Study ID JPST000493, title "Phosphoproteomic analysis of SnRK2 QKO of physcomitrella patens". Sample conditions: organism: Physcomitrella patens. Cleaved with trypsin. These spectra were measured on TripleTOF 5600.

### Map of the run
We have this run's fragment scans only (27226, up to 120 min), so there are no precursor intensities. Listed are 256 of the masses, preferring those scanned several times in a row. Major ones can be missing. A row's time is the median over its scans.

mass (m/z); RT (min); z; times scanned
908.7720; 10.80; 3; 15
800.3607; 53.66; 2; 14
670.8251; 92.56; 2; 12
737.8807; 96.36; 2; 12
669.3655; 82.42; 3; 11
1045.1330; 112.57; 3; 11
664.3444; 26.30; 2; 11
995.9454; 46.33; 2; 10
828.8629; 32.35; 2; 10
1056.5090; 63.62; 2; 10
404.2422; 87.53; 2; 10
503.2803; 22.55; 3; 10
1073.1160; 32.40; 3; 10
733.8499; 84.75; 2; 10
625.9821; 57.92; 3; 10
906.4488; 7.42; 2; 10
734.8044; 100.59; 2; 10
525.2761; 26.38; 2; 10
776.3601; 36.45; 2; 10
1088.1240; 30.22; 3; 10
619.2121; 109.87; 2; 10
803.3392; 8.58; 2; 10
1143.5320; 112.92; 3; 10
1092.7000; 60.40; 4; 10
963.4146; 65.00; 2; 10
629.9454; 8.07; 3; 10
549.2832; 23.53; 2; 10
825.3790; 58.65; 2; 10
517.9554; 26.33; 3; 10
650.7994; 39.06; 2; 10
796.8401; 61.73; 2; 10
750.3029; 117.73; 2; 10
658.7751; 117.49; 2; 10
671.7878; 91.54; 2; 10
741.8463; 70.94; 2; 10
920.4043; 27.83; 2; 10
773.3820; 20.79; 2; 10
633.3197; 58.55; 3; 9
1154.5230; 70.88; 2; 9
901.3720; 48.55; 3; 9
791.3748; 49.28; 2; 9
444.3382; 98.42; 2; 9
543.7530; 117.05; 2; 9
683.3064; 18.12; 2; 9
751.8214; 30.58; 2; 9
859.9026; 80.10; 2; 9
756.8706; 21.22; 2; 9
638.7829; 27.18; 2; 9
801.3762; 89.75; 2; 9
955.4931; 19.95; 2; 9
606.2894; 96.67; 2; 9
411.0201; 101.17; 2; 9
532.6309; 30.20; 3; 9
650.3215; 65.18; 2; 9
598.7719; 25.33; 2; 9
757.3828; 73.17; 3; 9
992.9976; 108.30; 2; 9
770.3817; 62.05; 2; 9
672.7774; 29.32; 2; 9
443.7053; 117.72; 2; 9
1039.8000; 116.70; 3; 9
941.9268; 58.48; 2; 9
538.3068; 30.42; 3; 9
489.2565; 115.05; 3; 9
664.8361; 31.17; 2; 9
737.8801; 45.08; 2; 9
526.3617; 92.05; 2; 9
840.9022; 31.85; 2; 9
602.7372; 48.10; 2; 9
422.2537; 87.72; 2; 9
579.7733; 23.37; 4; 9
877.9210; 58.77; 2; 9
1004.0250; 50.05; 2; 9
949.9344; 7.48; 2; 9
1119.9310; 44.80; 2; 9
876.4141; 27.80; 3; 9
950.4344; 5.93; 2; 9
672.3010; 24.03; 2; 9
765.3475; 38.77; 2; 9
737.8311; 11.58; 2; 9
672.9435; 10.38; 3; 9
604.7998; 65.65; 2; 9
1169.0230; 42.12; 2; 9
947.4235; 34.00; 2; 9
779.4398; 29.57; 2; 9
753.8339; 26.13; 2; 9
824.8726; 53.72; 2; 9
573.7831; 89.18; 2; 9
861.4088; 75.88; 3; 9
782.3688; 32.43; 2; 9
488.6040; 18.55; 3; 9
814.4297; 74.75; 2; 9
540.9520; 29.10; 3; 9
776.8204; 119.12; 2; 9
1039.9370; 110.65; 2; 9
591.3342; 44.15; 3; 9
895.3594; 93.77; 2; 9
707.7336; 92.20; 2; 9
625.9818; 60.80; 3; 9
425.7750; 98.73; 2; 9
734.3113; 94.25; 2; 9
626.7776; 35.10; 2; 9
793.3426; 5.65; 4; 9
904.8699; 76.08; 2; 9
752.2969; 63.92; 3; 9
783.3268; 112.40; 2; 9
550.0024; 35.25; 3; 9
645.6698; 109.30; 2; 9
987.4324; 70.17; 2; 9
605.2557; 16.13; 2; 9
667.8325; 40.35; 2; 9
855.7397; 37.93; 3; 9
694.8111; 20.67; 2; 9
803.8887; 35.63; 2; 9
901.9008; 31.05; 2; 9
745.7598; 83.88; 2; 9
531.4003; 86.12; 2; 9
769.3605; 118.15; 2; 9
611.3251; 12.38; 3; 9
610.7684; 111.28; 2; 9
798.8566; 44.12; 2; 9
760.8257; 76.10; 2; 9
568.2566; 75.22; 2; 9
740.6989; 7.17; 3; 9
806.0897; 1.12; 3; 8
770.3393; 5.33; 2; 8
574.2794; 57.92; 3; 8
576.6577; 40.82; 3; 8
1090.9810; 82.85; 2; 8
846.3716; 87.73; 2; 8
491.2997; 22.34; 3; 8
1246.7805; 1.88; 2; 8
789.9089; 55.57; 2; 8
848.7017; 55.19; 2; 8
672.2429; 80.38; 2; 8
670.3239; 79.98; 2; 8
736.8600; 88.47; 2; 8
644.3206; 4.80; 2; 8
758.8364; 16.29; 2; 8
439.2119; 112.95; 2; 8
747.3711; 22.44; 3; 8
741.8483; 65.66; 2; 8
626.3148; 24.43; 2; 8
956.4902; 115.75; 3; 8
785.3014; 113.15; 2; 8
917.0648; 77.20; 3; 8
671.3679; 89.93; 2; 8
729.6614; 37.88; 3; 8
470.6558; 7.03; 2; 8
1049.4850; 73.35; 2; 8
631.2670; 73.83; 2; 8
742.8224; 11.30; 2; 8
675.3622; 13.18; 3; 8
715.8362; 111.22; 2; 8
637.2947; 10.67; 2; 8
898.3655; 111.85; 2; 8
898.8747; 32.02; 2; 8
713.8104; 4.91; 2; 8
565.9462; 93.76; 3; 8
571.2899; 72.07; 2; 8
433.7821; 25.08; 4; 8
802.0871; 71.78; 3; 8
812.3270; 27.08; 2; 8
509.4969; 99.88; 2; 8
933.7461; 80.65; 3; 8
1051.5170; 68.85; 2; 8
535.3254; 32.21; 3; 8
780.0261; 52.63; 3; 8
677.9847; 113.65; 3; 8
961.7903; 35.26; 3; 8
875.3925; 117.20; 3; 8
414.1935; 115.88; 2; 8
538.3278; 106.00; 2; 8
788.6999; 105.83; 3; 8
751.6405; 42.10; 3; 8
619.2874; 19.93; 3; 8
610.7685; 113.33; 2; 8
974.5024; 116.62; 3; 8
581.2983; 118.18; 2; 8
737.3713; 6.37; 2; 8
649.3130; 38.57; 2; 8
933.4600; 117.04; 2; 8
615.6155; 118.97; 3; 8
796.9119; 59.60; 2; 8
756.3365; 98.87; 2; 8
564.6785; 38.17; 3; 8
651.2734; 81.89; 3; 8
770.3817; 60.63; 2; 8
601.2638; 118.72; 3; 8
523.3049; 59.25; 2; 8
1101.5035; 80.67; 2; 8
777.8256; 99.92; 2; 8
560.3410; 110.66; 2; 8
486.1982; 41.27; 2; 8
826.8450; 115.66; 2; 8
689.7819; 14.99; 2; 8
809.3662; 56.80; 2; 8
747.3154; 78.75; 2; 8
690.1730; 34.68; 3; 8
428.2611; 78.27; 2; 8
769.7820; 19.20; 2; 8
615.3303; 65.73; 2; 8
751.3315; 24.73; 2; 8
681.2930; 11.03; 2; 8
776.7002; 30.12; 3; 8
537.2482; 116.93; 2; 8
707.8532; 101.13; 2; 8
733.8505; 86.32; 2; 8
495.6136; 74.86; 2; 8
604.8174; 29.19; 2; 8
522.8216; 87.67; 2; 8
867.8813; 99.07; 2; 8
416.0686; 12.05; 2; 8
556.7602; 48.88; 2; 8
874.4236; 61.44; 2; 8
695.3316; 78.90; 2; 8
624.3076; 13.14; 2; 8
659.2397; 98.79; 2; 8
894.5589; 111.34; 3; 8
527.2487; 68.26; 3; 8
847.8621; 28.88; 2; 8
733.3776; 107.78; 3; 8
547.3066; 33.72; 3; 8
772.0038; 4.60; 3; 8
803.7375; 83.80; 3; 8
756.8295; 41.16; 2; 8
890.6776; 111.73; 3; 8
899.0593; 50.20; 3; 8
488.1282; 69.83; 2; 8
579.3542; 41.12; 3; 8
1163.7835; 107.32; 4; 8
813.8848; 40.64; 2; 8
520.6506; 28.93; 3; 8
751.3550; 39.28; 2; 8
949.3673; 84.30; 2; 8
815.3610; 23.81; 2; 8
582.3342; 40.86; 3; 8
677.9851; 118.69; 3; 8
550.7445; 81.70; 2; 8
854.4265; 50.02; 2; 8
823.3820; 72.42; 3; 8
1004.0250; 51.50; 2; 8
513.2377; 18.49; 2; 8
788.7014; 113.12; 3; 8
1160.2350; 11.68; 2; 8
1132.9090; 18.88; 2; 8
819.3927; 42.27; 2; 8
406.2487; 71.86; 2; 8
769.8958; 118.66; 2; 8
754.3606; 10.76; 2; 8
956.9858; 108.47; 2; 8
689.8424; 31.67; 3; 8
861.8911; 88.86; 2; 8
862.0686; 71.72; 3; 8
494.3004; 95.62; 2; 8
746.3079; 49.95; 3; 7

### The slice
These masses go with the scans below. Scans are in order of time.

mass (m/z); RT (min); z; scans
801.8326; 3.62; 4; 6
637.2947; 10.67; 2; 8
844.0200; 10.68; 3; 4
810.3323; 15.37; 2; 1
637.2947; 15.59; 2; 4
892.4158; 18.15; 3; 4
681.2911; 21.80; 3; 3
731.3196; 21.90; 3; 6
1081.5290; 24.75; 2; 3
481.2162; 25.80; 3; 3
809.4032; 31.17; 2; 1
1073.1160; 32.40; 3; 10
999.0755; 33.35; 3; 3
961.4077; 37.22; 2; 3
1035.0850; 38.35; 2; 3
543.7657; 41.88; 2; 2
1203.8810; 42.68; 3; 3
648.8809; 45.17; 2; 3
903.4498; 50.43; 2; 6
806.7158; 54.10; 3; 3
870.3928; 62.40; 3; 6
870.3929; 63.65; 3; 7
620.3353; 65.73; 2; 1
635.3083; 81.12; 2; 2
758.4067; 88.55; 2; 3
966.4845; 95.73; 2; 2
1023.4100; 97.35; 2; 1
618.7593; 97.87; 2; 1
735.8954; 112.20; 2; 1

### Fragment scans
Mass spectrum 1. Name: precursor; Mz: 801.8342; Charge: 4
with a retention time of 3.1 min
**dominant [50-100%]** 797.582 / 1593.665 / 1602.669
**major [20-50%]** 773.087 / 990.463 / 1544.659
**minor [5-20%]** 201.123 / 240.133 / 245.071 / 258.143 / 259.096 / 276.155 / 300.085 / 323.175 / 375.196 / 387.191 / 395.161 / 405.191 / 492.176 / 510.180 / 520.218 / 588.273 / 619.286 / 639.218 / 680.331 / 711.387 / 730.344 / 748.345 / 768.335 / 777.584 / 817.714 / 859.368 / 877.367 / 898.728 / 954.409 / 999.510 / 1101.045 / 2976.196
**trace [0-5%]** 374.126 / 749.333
Annotated peaks:
  276.155 y2 +EK
  748.345 y6
  680.331 b6
  258.143 y2-H2O
  520.218 b9-NH3^2
Best hit: KSGIM[+15.9949]FTC[+57.0215]DAFGMHYC[+57.0215]SEAVFDEDLEK isolated at M+1
Certainty: 0.25
Other possibilities: KSGIMFTC[+57.0215]DAFGM[+15.9949]HYC[+57.0215]SEAVFDEDLEK isolated at M+1 (0.05)
Localization is not certain.

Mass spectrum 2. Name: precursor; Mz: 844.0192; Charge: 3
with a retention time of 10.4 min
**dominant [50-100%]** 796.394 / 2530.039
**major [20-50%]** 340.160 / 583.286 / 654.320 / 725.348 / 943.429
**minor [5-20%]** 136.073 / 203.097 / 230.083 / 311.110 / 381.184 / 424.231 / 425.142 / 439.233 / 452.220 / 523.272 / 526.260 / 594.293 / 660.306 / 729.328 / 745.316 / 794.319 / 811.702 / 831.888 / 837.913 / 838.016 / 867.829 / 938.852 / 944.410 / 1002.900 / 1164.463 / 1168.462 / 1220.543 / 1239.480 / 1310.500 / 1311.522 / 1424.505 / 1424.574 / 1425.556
Annotated peaks:
  340.160 y3 +HPS
  439.233 y4 +V
  526.260 y5 +S
  583.286 y6 +G
  654.320 y7 +A
  725.348 y8 +A
  796.394 y9 +A
  943.429 y10 +M[+15.9949]
  1220.543 y12 +NY
  1168.462 b10
  1239.480 b11 +A
  1310.500 b12 +A
  1424.574 b13 +N
  794.319 b14^2 +Y
  867.829 b15^2 +M[+15.9949]
  938.852 b17^2 +AA
  1002.900 b19^2 +AG
  1164.463 b22^2 +SVH
  729.328 b7-H3PO4
  745.316 b14-H3PO4^2
  838.016 precursor-H2O^3
  2530.039 precursor
  136.073 imm(Y)
Best hit: SKLDSES[+79.9663]PDEAANYM[+15.9949]AAAGSVHPS
Certainty: 0.55
Other possibilities: S[+79.9663]KLDSESPDEAANYM[+15.9949]AAAGSVHPS (0.25); SKLDS[+79.9663]ESPDEAANYM[+15.9949]AAAGSVHPS (0.15)
Localization is not certain.

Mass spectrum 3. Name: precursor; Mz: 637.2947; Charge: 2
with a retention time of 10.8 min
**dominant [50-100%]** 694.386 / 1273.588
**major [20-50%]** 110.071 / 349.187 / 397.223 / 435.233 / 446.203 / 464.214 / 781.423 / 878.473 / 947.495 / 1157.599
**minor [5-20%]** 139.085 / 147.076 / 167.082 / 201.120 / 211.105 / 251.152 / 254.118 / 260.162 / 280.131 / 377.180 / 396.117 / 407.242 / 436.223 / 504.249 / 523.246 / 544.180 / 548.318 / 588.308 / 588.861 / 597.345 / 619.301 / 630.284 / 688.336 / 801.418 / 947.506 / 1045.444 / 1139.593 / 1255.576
Annotated peaks:
  147.076 y1 +Q
  260.162 y2 +I
  397.223 y3 +H
  597.345 y5 +SL
  694.386 y6 +P
  781.423 y7 +S
  878.473 y8 +P
  523.246 y9^2 +S[+79.9663]
  396.117 b3 +EVS[+79.9663]
  947.495 y9-H3PO4
  211.105 b2-H2O
  201.120 a2
  588.308 precursor-H3PO4^2
  1273.588 precursor
  251.152 internal LH
  548.318 internal PSLHI
  110.071 imm(H)
Best hit: EVS[+79.9663]PSPSLHIQ
Certainty: 0.99

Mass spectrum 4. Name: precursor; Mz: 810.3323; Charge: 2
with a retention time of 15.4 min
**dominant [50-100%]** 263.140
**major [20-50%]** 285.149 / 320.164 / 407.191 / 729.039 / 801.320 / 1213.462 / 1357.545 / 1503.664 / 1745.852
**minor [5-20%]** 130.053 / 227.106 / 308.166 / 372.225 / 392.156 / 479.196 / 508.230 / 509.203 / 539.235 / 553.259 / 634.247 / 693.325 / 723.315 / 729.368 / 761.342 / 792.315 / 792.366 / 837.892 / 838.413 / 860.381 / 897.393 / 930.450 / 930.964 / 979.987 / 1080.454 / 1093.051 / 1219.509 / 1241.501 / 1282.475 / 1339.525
Annotated peaks:
  263.140 y2 +PF
  320.164 y3 +G
  407.191 y4 +S
  897.393 y9
  1213.462 b12
  1357.545 b14 +SG
  792.366 y8-H2O
  1282.475 b13-H2O
  1339.525 b14-H2O
  761.342 precursor-H3PO4^2
  801.320 precursor-H2O^2
Best hit: NAVSS[+79.9663]PSSSSQTSGPF
Certainty: 0.40
Other possibilities: NAVS[+79.9663]SPSSSSQTSGPF (0.10)
Localization is not certain.

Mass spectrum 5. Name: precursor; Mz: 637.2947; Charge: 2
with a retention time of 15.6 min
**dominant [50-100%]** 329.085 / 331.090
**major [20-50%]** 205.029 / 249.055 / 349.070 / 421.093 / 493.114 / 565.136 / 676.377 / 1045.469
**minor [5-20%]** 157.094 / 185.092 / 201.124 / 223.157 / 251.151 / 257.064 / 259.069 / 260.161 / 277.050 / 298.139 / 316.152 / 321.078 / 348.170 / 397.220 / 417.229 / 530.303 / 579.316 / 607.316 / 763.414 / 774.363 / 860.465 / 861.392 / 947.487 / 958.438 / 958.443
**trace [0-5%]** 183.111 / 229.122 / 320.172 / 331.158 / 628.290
Annotated peaks:
  260.161 y2 +IQ
  397.220 y3 +H
  774.363 y6 +PS[+79.9663]L
  861.392 y7 +S
  958.438 y8 +P
  1045.469 y9 +S
  229.122 b2 +EV
  316.152 b3 +S
  579.316 y5-H3PO4
  676.377 y6-H3PO4
  763.414 y7-H3PO4
  860.465 y8-H3PO4
  947.487 y9-H3PO4
  298.139 b3-H2O
  201.124 a2
  628.290 precursor-H2O^2
Best hit: EVSPSPS[+79.9663]LHIQ
Certainty: 0.98

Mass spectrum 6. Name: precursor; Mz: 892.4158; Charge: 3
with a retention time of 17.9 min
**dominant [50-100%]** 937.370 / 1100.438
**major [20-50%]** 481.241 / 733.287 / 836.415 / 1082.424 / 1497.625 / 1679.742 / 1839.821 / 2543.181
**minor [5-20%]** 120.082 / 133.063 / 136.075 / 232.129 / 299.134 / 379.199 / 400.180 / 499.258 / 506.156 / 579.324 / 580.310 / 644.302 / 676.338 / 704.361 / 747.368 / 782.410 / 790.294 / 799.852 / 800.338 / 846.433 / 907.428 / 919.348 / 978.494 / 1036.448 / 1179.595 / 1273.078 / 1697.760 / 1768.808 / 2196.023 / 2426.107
Annotated peaks:
  133.063 y1 +N
  232.129 y2 +V
  379.199 y3 +F
  579.324 y5 +VT
  836.415 y8 +GEA
  978.494 y10 +AA
  506.156 b5
  733.287 b8 +GGL
  790.294 b9 +G
  937.370 b10 +F
  1100.438 b11 +Y
  1497.625 b15
  1697.760 b17 +TV
  1768.808 b18 +A
  1839.821 b19 +A
  2196.023 b23
  2543.181 b26 +TFV
  919.348 b10-H2O
  1082.424 b11-H2O
  1679.742 b17-H2O
  2426.107 b25-H2O
  299.134 internal PSN
  120.082 imm(F)
  136.075 imm(Y)
Best hit: M[+15.9949]GADDGGLGFYPSNVTVAAGEAVTFVN
Certainty: 0.99

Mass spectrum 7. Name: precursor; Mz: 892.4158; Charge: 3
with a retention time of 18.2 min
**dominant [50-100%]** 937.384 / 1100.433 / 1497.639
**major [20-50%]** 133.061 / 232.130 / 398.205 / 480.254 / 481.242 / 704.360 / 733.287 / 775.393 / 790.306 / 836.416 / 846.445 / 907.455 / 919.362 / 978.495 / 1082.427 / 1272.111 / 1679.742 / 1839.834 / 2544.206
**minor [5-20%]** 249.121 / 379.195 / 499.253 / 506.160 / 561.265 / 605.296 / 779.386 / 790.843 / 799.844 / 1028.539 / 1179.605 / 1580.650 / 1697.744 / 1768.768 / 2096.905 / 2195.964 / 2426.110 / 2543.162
Same precursor as scan 6 and at about the same time. Shared peaks include scan 6's b17, b19, b26, y1, y2, y3, y8 and y10.
Annotated peaks:
  133.061 y1 +N
  232.130 y2 +V
  379.195 y3 +F
  480.254 y4 +T
  779.386 y7 +EAV
  836.416 y8 +G
  907.455 y9 +A
  978.495 y10 +A
  506.160 b5
  733.287 b8 +GGL
  790.306 b9 +G
  937.384 b10 +F
  1100.433 b11 +Y
  1497.639 b15
  1697.744 b17 +TV
  1768.768 b18 +A
  1839.834 b19 +A
  2096.905 b22 +GEA
  2195.964 b23 +V
  2543.162 b26 +TFV
  919.362 b10-H2O
  1082.427 b11-H2O
  1580.650 b16-H2O
  1679.742 b17-H2O
  2426.110 b25-H2O
  398.205 internal PSNV
  481.242 internal LGFY
  499.253 internal PSNVT
Best hit: M[+15.9949]GADDGGLGFYPSNVTVAAGEAVTFVN
Certainty: 0.99

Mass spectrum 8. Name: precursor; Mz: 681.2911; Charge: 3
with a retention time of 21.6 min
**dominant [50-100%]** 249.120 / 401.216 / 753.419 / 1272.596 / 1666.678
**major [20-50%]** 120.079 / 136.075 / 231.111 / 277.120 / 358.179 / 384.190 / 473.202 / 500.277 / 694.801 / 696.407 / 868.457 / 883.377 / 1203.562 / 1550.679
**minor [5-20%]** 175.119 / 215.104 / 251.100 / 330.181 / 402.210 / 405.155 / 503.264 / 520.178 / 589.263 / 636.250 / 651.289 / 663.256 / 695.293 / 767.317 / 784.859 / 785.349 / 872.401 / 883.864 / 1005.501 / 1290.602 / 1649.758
Annotated peaks:
  175.119 y1 +R
  401.216 y3 +PE
  500.277 y4 +V
  696.407 y6 +PV
  753.419 y7 +G
  868.457 y8 +D
  1005.501 y9 +H
  503.264 y9^2
  651.289 y11^2 +S[+79.9663]E
  694.801 y12^2 +S
  1666.678 y14 +DY
  883.377 y15^2 +V
  277.120 b2 +EF
  384.190 y3-NH3
  1203.562 y11-H3PO4
  1290.602 y12-H3PO4
  767.317 y13-H2O^2
  784.859 y14-H3PO4^2
  358.179 b3-H2O
  473.202 b4-H2O
  249.120 a2
  215.104 internal VD
  120.079 imm(F)
  136.075 imm(Y)
Best hit: EFVDYSS[+79.9663]EHDGPVVPER
Certainty: 0.85
Other possibilities: EFVDYS[+79.9663]SEHDGPVVPER (0.15)
Localization is not certain.

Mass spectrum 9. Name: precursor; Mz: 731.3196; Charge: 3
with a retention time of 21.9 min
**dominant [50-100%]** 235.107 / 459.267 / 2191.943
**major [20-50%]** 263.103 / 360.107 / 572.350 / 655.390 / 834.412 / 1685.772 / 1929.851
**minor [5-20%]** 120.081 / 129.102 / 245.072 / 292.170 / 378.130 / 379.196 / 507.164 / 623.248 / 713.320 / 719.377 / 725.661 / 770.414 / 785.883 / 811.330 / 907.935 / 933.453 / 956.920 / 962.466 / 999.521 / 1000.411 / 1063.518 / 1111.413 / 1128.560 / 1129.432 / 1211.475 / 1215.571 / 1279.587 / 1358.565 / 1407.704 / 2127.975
Annotated peaks:
  459.267 y4
  572.350 y5 +I
  719.377 y6 +M[+15.9949]
  834.412 y7 +D
  962.466 y8 +Q
  1063.518 y9 +T
  1279.587 y11 +SE
  1407.704 y12 +K
  785.883 y13^2 +Y
  1685.772 y14 +D
  1929.851 y16 +DE
  263.103 b2 +DF
  378.130 b3 +D
  507.164 b4 +E
  1129.432 b9
  1358.565 b11 +TQ
  655.390 y6-CH4SO
  770.414 y7-CH4SO
  999.521 y9-CH4SO
  1128.560 y10-CH4SO
  956.920 y16-NH3^2
  1111.413 b9-H2O
  1000.411 b17-H2O^2
  235.107 a2
  2191.943 precursor
  379.196 internal YKS
  120.081 imm(F)
Best hit: DFDEDYKSETQDM[+15.9949]IGQVR
Certainty: 0.99

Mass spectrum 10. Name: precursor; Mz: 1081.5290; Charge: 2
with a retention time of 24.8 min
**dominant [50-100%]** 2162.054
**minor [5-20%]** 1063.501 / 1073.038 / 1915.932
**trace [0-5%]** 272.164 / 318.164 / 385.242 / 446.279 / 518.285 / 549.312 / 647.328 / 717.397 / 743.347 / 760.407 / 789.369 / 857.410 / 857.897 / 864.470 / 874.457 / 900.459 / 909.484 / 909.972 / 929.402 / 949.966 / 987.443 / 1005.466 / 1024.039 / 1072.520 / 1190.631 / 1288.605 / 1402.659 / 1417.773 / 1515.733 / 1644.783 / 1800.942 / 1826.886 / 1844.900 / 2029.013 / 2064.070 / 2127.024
Annotated peaks:
  318.164 y3 +ALD
  518.285 y5 +SL
  647.328 y6 +E
  760.407 y7 +L
  874.457 y8 +N
  549.312 b5
  717.397 b7 +PA
  864.470 b8 +F
  1288.605 b12
  1402.659 b13 +N
  1515.733 b14 +L
  1644.783 b15 +E
  1844.900 b17 +SL
  1915.932 b18 +A
  2029.013 b19 +L
  857.410 y8-NH3
  1190.631 b12-H3PO4
  1417.773 b14-H3PO4
  857.897 b16-NH3^2
  1826.886 b17-H2O
  909.484 b18-H3PO4^2
  949.966 b18-NH3^2
  1072.520 precursor-H2O^2
  2162.054 precursor
  385.242 internal SLAL
Best hit: LNIHAPAFGS[+79.9663]TVNLESLALD
Certainty: 0.85
Other possibilities: LNIHAPAFGST[+79.9663]VNLESLALD (0.15)
Localization is not certain.

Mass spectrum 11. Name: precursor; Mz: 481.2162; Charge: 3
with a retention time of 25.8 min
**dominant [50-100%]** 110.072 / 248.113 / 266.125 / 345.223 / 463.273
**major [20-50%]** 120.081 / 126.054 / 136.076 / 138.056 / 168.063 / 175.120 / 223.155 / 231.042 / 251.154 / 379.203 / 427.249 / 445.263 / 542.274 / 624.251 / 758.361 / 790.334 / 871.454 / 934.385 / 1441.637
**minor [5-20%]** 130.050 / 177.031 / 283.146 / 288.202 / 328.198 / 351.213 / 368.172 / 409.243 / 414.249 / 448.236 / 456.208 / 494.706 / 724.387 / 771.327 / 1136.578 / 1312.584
Annotated peaks:
  175.120 y1 +R
  288.202 y2 +L
  345.223 y3 +G
  266.125 b3 +GAH
  379.203 b4 +I
  542.274 b5 +Y
  328.198 y3-NH3
  248.113 b3-H2O
  351.213 a4
  1441.637 precursor
  110.072 imm(H)
  120.081 imm(F)
  136.076 imm(Y)
Best hit: GAHIYFC[+305.0682]GLR
Certainty: 0.55

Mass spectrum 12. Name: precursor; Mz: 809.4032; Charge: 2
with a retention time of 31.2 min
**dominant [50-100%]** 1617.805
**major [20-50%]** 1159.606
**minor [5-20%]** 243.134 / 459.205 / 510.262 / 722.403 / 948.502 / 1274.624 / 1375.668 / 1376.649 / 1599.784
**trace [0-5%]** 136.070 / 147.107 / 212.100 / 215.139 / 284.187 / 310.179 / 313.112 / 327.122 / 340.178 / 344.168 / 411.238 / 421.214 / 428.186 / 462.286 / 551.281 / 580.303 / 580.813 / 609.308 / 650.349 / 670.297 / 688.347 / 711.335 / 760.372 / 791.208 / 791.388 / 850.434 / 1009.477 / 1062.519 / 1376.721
Annotated peaks:
  310.179 y2 +YK
  510.262 y4 +AE
  722.403 y6 +LV
  948.502 y8 +PE
  1159.606 y10 +PN
  580.303 y10^2
  1274.624 y11 +D
  1375.668 y12 +T
  688.347 y12^2
  243.134 b2 +IE
  459.205 b4 +TD
  670.297 b6 +PN
  1009.477 b9 +PEL
  421.214 y3-H2O
  215.139 a2
  1617.805 precursor
  551.281 internal PNPEL
  650.349 internal PNPELV
Best hit: IETDPNPELVAEYK
Certainty: 0.99

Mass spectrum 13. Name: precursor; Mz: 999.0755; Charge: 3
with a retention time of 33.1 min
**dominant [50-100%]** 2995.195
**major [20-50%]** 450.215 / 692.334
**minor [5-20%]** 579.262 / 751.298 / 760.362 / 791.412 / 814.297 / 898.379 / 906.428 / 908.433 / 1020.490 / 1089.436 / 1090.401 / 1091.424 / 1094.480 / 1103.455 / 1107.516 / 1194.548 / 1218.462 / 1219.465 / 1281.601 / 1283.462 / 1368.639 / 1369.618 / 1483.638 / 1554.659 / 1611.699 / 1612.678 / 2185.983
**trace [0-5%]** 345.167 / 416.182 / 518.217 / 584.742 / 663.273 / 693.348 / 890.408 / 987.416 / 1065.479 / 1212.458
Annotated peaks:
  450.215 y4
  579.262 y5 +E
  692.334 y6 +L
  791.412 y7 +V
  906.428 y8 +D
  1020.490 y9 +N
  1107.516 y10 +S
  1194.548 y11 +S
  1281.601 y12 +S
  1368.639 y13 +S
  1483.638 y14 +D
  1554.659 y15 +A
  1611.699 y16 +G
  1283.462 b11
  814.297 b15^2
  751.298 b7-H3PO4
  898.379 b8-H3PO4
  1219.465 b11-CH4SO
  1103.455 b22-H3PO4^2
  2995.195 precursor
Best hit: S[+79.9663]M[+15.9949]KYDGAFDTATGADSSSSNDVLESTDK
Certainty: 0.95

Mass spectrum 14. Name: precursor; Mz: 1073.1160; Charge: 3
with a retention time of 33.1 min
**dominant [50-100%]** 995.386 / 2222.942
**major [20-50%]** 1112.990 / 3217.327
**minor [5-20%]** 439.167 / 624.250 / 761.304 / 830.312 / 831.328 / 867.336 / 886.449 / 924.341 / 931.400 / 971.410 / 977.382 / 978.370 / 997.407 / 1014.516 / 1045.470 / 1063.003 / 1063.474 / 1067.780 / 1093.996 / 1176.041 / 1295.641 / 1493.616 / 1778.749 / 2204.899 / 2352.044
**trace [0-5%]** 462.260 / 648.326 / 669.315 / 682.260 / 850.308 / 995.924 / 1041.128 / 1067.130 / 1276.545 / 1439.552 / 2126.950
Annotated peaks:
  886.449 y8
  1014.516 y10 +GA
  1295.641 y13 +PPS
  648.326 y13^2
  1778.749 y18
  971.410 y19^2 +Y
  2222.942 y22 +PPS
  439.167 b3 +M[+15.9949]YQ
  624.250 b6 +GGA
  867.336 b9 +GGE
  924.341 b10 +G
  995.386 b11 +A
  1276.545 b14 +PPS
  2204.899 y22-H2O
  1063.003 y22-H3PO4^2
  850.308 b9-NH3
  977.382 b11-H2O
  978.370 b11-NH3
  1067.130 precursor-H2O^3
  3217.327 precursor
Best hit: M[+15.9949]YQGGAGGEGAPPSYGGSDS[+79.9663]PPSGAGPKIEEVD
Certainty: 0.75
Other possibilities: M[+15.9949]YQGGAGGEGAPPSYGGS[+79.9663]DSPPSGAGPKIEEVD (0.15)
Localization is not certain.

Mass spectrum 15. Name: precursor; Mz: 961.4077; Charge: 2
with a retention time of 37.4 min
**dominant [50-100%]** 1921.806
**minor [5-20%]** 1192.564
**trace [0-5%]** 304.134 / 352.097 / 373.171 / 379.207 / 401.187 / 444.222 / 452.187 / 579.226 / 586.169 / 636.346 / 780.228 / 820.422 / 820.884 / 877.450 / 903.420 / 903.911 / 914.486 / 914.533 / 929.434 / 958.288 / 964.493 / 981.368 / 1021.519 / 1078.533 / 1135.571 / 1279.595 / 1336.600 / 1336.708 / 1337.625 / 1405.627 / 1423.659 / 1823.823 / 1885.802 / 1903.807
Annotated peaks:
  379.207 y3 +FGR
  636.346 y6 +GSL
  820.422 y8 +PS
  877.450 y9 +G
  964.493 y10 +S
  1021.519 y11 +G
  1078.533 y12 +G
  1135.571 y13 +G
  1192.564 y14 +G
  1279.595 y15 +S
  1336.600 y16 +G
  1423.659 y17 +S
  352.097 b3 +PS[+79.9663]S
  1405.627 y17-H2O
  820.884 y19-NH3^2
  401.187 b4-H3PO4
  1921.806 precursor
Best hit: PS[+79.9663]SFSGSGGGGSGPSGSLFGR
Certainty: 0.55
Other possibilities: PSS[+79.9663]FSGSGGGGSGPSGSLFGR (0.40)
Localization is not certain.

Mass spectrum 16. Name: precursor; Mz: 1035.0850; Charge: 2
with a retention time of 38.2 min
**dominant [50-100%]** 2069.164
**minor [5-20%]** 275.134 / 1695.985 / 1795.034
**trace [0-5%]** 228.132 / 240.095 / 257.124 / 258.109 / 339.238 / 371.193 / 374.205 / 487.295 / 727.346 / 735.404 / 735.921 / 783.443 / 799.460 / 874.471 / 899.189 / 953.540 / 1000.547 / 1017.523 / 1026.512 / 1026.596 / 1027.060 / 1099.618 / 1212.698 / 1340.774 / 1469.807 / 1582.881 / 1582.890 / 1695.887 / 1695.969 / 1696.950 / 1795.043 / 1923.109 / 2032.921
Annotated peaks:
  275.134 y2 +QQ
  374.205 y3 +V
  487.295 y4 +L
  339.238 b3 +KPI
  799.460 b7
  1000.547 b9 +SN
  1099.618 b10 +V
  1212.698 b11 +I
  1340.774 b12 +Q
  1469.807 b13 +E
  735.404 b13^2
  1582.881 b14 +L
  1695.969 b15 +L
  1795.034 b16 +V
  1923.109 b17 +Q
  257.124 y2-H2O
  258.109 y2-NH3
  953.540 y8-NH3
  783.443 b14-NH3^2
  2069.164 precursor
  371.193 internal IQE
Best hit: KPIPSIYSNVIQELLVQQ
Certainty: 0.99

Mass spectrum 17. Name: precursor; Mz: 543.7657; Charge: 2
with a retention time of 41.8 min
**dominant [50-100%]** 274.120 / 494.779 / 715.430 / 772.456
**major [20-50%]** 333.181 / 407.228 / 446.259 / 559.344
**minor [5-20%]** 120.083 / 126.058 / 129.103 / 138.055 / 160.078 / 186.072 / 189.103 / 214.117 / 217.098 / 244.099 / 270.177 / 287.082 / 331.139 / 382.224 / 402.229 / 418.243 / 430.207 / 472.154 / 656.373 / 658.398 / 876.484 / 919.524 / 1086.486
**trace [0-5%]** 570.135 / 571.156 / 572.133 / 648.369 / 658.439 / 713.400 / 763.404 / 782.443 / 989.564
Annotated peaks:
  333.181 y3 +GEK
  446.259 y4 +I
  559.344 y5 +I
  715.430 y7 +GV
  772.456 y8 +G
  919.524 y9 +F
  129.103 y1-H2O
  217.098 b2-H3PO4
  274.120 b3-H3PO4
  331.139 b4-H3PO4
  430.207 b5-H3PO4
  656.373 b7-H3PO4
  713.400 b8-H3PO4
  287.082 a2
  494.779 precursor-H3PO4^2
  214.117 internal GGV
  120.083 imm(F)
Best hit: S[+79.9663]FGGVIIGEK
Certainty: 0.99

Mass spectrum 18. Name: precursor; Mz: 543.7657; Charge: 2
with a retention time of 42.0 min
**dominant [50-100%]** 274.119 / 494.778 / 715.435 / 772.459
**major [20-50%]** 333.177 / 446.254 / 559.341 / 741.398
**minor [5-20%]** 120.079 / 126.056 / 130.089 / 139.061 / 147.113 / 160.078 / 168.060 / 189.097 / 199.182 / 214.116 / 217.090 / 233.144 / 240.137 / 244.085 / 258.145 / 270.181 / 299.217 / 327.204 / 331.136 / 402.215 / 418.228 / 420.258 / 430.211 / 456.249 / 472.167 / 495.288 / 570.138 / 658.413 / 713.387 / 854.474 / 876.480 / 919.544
The same precursor as scan 17 and at about the same time. The peaks in common include scan 17's y3, y4, y5, y7 and y8.
Annotated peaks:
  147.113 y1 +K
  333.177 y3 +GE
  446.254 y4 +I
  559.341 y5 +I
  658.413 y6 +V
  715.435 y7 +G
  772.459 y8 +G
  258.145 y2-H2O
  274.119 b3-H3PO4
  331.136 b4-H3PO4
  430.211 b5-H3PO4
  713.387 b8-H3PO4
  494.778 precursor-H3PO4^2
  270.181 internal GVI
  327.204 internal GGVI
  120.079 imm(F)
Best hit: S[+79.9663]FGGVIIGEK
Certainty: 0.99

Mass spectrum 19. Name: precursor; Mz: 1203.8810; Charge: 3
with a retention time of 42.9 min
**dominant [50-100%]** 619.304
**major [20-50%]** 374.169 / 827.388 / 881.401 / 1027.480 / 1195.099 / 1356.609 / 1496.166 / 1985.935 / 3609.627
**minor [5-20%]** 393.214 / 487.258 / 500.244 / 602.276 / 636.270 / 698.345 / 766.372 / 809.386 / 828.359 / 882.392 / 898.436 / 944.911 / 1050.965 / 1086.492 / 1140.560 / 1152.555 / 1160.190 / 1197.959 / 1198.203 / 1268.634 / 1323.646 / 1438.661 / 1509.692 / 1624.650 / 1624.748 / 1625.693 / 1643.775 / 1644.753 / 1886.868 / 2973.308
Annotated peaks:
  393.214 y3 +FLN
  619.304 y5 +PE
  766.372 y6 +F
  881.401 y7 +D
  1152.555 y10 +GTI
  1323.646 y12 +GN
  1438.661 y13 +D
  1509.692 y14 +A
  1624.748 y15 +D
  500.244 b5
  698.345 b7 +PT
  827.388 b8 +E
  898.436 b9 +A
  1027.480 b10 +E
  1140.560 b11 +L
  1268.634 b12 +Q
  1643.775 b15 +DM[+15.9949]I
  1886.868 b17 +NE
  1985.935 b18 +V
  602.276 y5-NH3
  809.386 b8-H2O
  2973.308 b28-H2O
  1198.203 precursor-NH3^3
  3609.627 precursor
  487.258 internal PEFL
Best hit: SLGQNPTEAELQDM[+15.9949]INEVDADGNGTIDFPEFLN
Certainty: 0.99

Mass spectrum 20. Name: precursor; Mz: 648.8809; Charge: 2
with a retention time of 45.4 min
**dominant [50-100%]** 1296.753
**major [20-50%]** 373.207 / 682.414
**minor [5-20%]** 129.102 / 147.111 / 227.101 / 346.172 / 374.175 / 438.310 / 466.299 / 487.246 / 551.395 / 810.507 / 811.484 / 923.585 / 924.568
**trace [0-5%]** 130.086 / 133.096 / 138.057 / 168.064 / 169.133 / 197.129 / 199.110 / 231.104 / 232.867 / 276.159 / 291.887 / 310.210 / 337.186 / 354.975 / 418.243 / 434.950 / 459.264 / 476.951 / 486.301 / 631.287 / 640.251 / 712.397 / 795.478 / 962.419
Annotated peaks:
  147.111 y1 +K
  276.159 y2 +E
  373.207 y3 +P
  486.301 y4 +I
  682.414 y6 +PV
  810.507 y7 +K
  923.585 y8 +I
  374.175 b3 +[-17.0265]-QYV
  487.246 b4 +I
  712.397 b6 +KP
  811.484 b7 +V
  924.568 b8 +I
  129.102 y1-H2O
  130.086 y1-NH3
  346.172 a3
  1296.753 precursor
  310.210 internal PVI
  438.310 internal VIKP
Best hit: [-17.0265]-QYVIKPVIPEK
Certainty: 0.99

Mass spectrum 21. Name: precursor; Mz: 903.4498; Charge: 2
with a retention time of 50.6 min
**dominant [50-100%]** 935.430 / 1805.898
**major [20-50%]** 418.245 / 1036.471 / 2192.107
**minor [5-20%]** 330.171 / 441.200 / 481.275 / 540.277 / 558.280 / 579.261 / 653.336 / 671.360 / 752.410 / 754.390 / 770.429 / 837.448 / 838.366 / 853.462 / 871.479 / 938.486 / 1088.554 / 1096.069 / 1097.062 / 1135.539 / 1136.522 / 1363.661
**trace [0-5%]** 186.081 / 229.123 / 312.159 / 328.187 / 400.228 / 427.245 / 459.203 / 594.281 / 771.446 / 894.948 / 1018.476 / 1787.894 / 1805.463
Annotated peaks:
  579.261 y5
  838.366 y8 +AST
  935.430 y9 +P
  1036.471 y10 +T
  1135.539 y11 +V
  1363.661 y13 +DL
  229.123 b2 +VE
  330.171 b3 +T
  558.280 b5 +LD
  671.360 b6 +L
  770.429 b7 +V
  871.479 b8 +T
  481.275 y5-H3PO4
  837.448 y9-H3PO4
  459.203 y9-H2O^2
  938.486 y10-H3PO4
  1018.476 y10-H2O
  312.159 b3-H2O
  540.277 b5-H2O
  752.410 b7-H2O
  853.462 b8-H2O
  894.948 precursor-NH3^2
  1805.898 precursor
  328.187 internal DLV
Best hit: VETLDLVTPASTPAS[+79.9663]PK
Certainty: 0.98

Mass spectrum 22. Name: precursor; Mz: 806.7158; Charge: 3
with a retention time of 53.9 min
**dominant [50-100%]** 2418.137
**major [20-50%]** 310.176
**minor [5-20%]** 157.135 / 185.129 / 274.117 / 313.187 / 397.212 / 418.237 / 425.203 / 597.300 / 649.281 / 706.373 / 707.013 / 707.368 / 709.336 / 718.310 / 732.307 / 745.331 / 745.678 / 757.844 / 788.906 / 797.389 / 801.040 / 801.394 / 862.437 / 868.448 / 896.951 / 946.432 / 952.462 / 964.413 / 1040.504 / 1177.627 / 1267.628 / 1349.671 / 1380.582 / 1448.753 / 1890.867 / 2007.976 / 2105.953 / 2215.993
Annotated peaks:
  310.176 y2 +YK
  425.203 y3 +D
  706.373 y6 +PAL
  1177.627 y10
  1349.671 y12 +GD
  1448.753 y13 +V
  788.906 y15^2 +GA
  862.437 y16^2 +F
  1890.867 y17 +S[+79.9663]
  2105.953 y19 +SQ
  185.129 b2 +AL
  313.187 b3 +Q
  896.951 y17-H3PO4^2
  2007.976 y19-H3PO4
  2215.993 y20-H2O
  597.300 b6-H3PO4
  801.394 b8-H3PO4
  157.135 a2
  801.040 precursor-NH3^3
  2418.137 precursor
  397.212 internal PALD
Best hit: ALQSQS[+79.9663]FGAVGDDRVTPALDYK
Certainty: 0.95

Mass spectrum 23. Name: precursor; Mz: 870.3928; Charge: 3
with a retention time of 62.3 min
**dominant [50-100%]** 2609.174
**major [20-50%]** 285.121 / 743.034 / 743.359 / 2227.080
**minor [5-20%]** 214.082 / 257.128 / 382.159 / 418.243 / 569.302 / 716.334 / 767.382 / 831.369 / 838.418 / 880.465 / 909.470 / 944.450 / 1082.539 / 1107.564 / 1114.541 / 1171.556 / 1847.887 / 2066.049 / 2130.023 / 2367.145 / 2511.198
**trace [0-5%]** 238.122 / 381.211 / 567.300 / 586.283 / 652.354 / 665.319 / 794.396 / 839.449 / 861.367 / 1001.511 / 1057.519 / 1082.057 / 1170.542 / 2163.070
Annotated peaks:
  569.302 y5
  716.334 y6 +M[+15.9949]
  831.369 y7 +D
  944.450 y8 +L
  1057.519 y9 +L
  1114.541 y10 +G
  1171.556 y11 +G
  586.283 y11^2
  2130.023 y21
  2227.080 y22 +P
  2163.070 y22-CH4SO
  2367.145 y24-H3PO4
  214.082 b3-H3PO4
  285.121 b4-H3PO4
  665.319 b8-H3PO4
  381.211 internal PPSV
Best hit: SGS[+79.9663]APPSVEGSLAAM[+15.9949]GGLLDM[+15.9949]PTSHK
Certainty: 0.45
Other possibilities: S[+79.9663]GSAPPSVEGSLAAM[+15.9949]GGLLDM[+15.9949]PTSHK (0.30); SGSAPPS[+79.9663]VEGSLAAM[+15.9949]GGLLDM[+15.9949]PTSHK (0.05); SGSAPPSVEGS[+79.9663]LAAM[+15.9949]GGLLDM[+15.9949]PTSHK (0.05)
Localization is not certain.

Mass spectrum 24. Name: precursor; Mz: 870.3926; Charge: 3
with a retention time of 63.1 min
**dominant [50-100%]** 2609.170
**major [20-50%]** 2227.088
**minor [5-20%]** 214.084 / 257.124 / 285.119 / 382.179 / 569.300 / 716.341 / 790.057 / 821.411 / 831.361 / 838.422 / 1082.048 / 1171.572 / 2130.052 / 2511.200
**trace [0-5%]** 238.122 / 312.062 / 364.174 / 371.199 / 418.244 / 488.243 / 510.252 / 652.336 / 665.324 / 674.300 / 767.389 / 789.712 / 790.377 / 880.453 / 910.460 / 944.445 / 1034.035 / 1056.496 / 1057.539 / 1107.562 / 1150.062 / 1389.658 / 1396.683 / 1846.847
Annotated peaks:
  371.199 y3 +SHK
  569.300 y5 +PT
  716.341 y6 +M[+15.9949]
  831.361 y7 +D
  944.445 y8 +L
  1057.539 y9 +L
  1171.572 y11 +GG
  1389.658 y13 +AM[+15.9949]
  1846.847 y18
  2130.052 y21 +PSV
  2227.088 y22 +P
  312.062 b3 +S[+79.9663]GS
  652.336 y6-CH4SO
  880.453 y8-CH4SO
  1396.683 y14-CH4SO
  1056.496 y21-H2O^2
  214.084 b3-H3PO4
  285.119 b4-H3PO4
  382.179 b5-H3PO4
  665.324 b8-H3PO4
  2609.170 precursor
  510.252 internal PPSVE
Best hit: S[+79.9663]GSAPPSVEGSLAAM[+15.9949]GGLLDM[+15.9949]PTSHK
Certainty: 0.45
Other possibilities: SGS[+79.9663]APPSVEGSLAAM[+15.9949]GGLLDM[+15.9949]PTSHK (0.35)
Localization is not certain.

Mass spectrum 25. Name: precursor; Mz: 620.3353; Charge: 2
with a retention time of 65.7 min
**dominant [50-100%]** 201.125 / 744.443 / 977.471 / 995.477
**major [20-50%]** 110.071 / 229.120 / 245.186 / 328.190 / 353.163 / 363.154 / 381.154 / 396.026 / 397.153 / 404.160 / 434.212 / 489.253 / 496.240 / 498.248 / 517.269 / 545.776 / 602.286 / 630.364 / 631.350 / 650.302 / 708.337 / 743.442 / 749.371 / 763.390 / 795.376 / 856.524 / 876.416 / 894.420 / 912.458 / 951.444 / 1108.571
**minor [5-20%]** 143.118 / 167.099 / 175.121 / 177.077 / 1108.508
Annotated peaks:
  245.186 y2 +IL
  229.120 b2 +DL
  328.190 b3 +V
  708.337 b7
  795.376 b8 +S
  995.477 b10 +VT
  498.248 b10^2
  1108.571 b11 +I
  496.240 b5-H2O
  876.416 b9-H2O
  977.471 b10-H2O
  545.776 b11-H2O^2
  201.125 a2
  353.163 internal AGHS
  381.154 internal DAGH
  110.071 imm(H)
Best hit: DLVDAGHSVTIL
Certainty: 0.99

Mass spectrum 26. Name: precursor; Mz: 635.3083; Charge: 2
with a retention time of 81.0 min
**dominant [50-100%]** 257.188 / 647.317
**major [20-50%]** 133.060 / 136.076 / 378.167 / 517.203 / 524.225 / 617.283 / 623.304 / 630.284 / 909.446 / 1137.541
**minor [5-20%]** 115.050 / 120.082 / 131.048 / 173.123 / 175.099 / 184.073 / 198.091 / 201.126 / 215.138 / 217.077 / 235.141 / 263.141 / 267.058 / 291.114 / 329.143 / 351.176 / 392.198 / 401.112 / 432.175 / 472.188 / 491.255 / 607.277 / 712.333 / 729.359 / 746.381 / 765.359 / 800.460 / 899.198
Annotated peaks:
  133.060 y1 +N
  524.225 y4 +YDI
  623.304 y5 +V
  647.317 b6
  746.381 b7 +V
  909.446 b8 +Y
  1137.541 b10 +DI
  115.050 y1-H2O
  517.203 b5-NH3
  630.284 b6-NH3
  729.359 b7-NH3
  378.167 internal VYD
  120.082 imm(F)
  136.076 imm(Y)
Best hit: GTNFNIVYDIN
Certainty: 0.55

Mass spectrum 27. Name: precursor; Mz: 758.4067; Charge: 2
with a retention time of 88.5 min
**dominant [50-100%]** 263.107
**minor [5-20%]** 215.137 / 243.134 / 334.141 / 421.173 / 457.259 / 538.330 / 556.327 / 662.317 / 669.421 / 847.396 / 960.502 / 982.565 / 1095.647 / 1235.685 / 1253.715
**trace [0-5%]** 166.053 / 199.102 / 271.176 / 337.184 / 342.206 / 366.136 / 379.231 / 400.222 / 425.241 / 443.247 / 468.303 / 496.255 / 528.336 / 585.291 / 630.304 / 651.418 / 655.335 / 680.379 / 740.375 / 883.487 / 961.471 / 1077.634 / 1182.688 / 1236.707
Annotated peaks:
  166.053 y1 +M[+15.9949]
  263.107 y2 +P
  334.141 y3 +A
  421.173 y4 +S
  662.317 y7 +GAI
  847.396 y9 +GQ
  215.137 b2 +TI
  457.259 b4 +IE
  556.327 b5 +V
  669.421 b6 +I
  982.565 b10
  1095.647 b11 +I
  1182.688 b12 +S
  1253.715 b13 +A
  538.330 b5-H2O
  651.418 b6-H2O
  1077.634 b11-H2O
  1235.685 b13-H2O
  1236.707 b13-NH3
  528.336 a5
  243.134 internal IE
Best hit: TIIEVIGQGAISAPM[+15.9949]
Certainty: 0.99

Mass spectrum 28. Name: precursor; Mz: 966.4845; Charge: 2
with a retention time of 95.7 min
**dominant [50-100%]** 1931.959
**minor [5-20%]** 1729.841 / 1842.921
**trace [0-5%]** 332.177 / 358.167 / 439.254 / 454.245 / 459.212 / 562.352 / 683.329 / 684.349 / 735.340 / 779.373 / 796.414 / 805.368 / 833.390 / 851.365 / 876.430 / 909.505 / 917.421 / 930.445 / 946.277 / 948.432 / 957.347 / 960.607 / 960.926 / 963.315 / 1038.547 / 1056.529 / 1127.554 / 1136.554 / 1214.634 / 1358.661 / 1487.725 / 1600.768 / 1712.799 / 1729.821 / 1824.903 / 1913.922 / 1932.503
Annotated peaks:
  332.177 y3 +EIA
  876.430 y9
  1136.554 y11 +LM[+15.9949]
  358.167 b3 +DNK
  683.329 b6 +PDL
  796.414 b7 +I
  909.505 b8 +L
  1056.529 b9 +M[+15.9949]
  1127.554 b10 +A
  1358.661 b13 +SGS
  1487.725 b14 +E
  1600.768 b15 +L
  1729.841 b16 +E
  1842.921 b17 +I
  1038.547 b9-H2O
  735.340 b14-H2O^2
  1712.799 b16-NH3
  1824.903 b17-H2O
  1931.959 precursor
  439.254 internal PDLI
Best hit: DNKPDLILM[+15.9949]ASGSELEIA
Certainty: 0.99

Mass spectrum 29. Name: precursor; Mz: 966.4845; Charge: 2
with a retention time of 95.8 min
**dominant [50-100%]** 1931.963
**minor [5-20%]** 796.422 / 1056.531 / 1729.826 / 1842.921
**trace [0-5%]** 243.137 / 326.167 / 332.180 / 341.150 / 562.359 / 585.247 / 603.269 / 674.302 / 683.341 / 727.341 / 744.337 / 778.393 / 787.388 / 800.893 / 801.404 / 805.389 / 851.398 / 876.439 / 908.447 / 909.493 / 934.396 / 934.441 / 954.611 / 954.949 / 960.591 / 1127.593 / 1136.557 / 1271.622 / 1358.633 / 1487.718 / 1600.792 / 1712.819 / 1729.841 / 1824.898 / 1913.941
Same precursor as scan 28 and at about the same time. Shared peaks include scan 28's b9, b14, b15, b16, b17, y3, y9 and y11.
Annotated peaks:
  332.180 y3 +EIA
  805.389 y8
  876.439 y9 +A
  1136.557 y11 +LM[+15.9949]
  683.341 b6
  796.422 b7 +I
  909.493 b8 +L
  1056.531 b9 +M[+15.9949]
  1127.593 b10 +A
  1271.622 b12 +SG
  1487.718 b14 +SE
  1600.792 b15 +L
  800.893 b15^2
  1729.826 b16 +E
  1842.921 b17 +I
  787.388 y8-H2O
  341.150 b3-NH3
  1712.819 b16-NH3
  1824.898 b17-H2O
  1931.963 precursor
Best hit: DNKPDLILM[+15.9949]ASGSELEIA
Certainty: 0.99

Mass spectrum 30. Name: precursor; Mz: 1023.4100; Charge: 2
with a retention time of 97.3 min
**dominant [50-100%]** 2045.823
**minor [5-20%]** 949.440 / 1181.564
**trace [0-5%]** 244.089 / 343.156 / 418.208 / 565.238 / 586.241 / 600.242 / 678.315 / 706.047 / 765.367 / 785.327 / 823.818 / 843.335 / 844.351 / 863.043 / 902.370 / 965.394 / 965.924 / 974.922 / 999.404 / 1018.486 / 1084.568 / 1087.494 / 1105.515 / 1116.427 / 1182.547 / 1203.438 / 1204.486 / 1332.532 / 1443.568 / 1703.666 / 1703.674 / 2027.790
Annotated peaks:
  418.208 y3 +NER
  565.238 y4 +M[+15.9949]
  678.315 y5 +L
  765.367 y6 +S
  949.440 y8 +PS
  1116.427 y9 +S[+79.9663]
  1332.532 y11 +ES
  823.818 y14^2 +GEQ
  1703.666 y15 +G
  244.089 b2 +NE
  343.156 b3 +V
  586.241 b6 +GGE
  843.335 b8 +QE
  1105.515 y10-H3PO4
  1443.568 y12-NH3
  999.404 b10-H3PO4
Best hit: NEVGGEQESS[+79.9663]PSSLM[+15.9949]NER
Certainty: 0.95

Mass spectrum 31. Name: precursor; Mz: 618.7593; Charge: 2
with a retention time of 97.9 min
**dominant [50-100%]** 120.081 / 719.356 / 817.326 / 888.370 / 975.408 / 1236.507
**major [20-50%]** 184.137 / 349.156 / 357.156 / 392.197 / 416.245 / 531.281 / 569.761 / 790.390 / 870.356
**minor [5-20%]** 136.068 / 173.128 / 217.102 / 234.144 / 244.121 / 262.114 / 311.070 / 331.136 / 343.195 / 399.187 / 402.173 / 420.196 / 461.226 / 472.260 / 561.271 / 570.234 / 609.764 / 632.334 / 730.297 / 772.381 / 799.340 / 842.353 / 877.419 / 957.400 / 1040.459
Annotated peaks:
  234.144 y2 +SK
  730.297 y6
  817.326 y7 +S
  888.370 y8 +A
  975.408 y9 +S
  262.114 b3 +GGF
  349.156 b4 +S
  416.245 y4-H3PO4
  531.281 y5-H3PO4
  632.334 y6-H3PO4
  719.356 y7-H3PO4
  790.390 y8-H3PO4
  870.356 y8-H2O
  877.419 y9-H3PO4
  957.400 y9-H2O
  331.136 b4-H2O
  402.173 b5-H2O
  569.761 precursor-H3PO4^2
  609.764 precursor-H2O^2
  1236.507 precursor
  120.081 imm(F)
Best hit: GGFSASTDS[+79.9663]LSK
Certainty: 0.75
Other possibilities: GGFSASTDSLS[+79.9663]K (0.20)
Localization is not certain.

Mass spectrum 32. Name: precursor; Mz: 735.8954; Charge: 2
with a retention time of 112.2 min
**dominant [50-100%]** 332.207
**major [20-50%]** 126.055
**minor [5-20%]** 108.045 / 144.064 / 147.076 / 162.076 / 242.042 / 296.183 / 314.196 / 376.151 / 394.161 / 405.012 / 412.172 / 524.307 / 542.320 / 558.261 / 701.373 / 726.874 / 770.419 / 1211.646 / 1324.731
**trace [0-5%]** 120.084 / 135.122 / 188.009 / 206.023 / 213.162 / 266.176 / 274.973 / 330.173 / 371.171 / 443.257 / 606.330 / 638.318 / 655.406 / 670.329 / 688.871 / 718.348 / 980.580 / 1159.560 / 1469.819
Annotated peaks:
  147.076 y1 +Q
  701.373 y6
  1159.560 y10
  213.162 b2 +VI
  542.320 b5 +VTE
  655.406 b6 +I
  770.419 b7 +D
  980.580 b9 +PI
  1211.646 b11 +C[+57.0215]A
  1324.731 b12 +L
  524.307 b5-H2O
Best hit: VIVTEIDPIC[+57.0215]ALQ
Certainty: 0.99

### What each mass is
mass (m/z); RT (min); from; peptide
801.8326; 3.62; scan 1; KSGIM[+15.9949]FTC[+57.0215]DAFGMHYC[+57.0215]SEAVFDEDLEK isolated at M+1 (only a guess)
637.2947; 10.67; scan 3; EVS[+79.9663]PSPSLHIQ
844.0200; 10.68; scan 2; SKLDSES[+79.9663]PDEAANYM[+15.9949]AAAGSVHPS (site uncertain)
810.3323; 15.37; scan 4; NAVSS[+79.9663]PSSSSQTSGPF (only a guess)
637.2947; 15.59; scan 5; EVSPSPS[+79.9663]LHIQ
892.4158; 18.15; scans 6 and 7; M[+15.9949]GADDGGLGFYPSNVTVAAGEAVTFVN
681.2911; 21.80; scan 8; EFVDYSS[+79.9663]EHDGPVVPER (site uncertain)
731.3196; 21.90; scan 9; DFDEDYKSETQDM[+15.9949]IGQVR
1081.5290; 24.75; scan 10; LNIHAPAFGS[+79.9663]TVNLESLALD (site uncertain)
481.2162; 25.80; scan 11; GAHIYFC[+305.0682]GLR (uncertain)
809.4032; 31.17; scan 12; IETDPNPELVAEYK
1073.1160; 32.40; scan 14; M[+15.9949]YQGGAGGEGAPPSYGGSDS[+79.9663]PPSGAGPKIEEVD (site uncertain)
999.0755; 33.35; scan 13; S[+79.9663]M[+15.9949]KYDGAFDTATGADSSSSNDVLESTDK
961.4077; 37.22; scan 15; PS[+79.9663]SFSGSGGGGSGPSGSLFGR (site uncertain)
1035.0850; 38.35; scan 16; KPIPSIYSNVIQELLVQQ
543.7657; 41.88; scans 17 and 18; S[+79.9663]FGGVIIGEK
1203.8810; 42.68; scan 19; SLGQNPTEAELQDM[+15.9949]INEVDADGNGTIDFPEFLN
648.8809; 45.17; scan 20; [-17.0265]-QYVIKPVIPEK
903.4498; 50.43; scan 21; VETLDLVTPASTPAS[+79.9663]PK
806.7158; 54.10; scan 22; ALQSQS[+79.9663]FGAVGDDRVTPALDYK
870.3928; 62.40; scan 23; SGS[+79.9663]APPSVEGSLAAM[+15.9949]GGLLDM[+15.9949]PTSHK (site uncertain)
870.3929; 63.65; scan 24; S[+79.9663]GSAPPSVEGSLAAM[+15.9949]GGLLDM[+15.9949]PTSHK (site uncertain)
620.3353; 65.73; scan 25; DLVDAGHSVTIL
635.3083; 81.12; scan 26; GTNFNIVYDIN (uncertain)
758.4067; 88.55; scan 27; TIIEVIGQGAISAPM[+15.9949]
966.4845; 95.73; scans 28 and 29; DNKPDLILM[+15.9949]ASGSELEIA
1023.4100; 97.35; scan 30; NEVGGEQESS[+79.9663]PSSLM[+15.9949]NER
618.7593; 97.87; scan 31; GGFSASTDS[+79.9663]LSK (site uncertain)
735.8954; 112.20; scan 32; VIVTEIDPIC[+57.0215]ALQ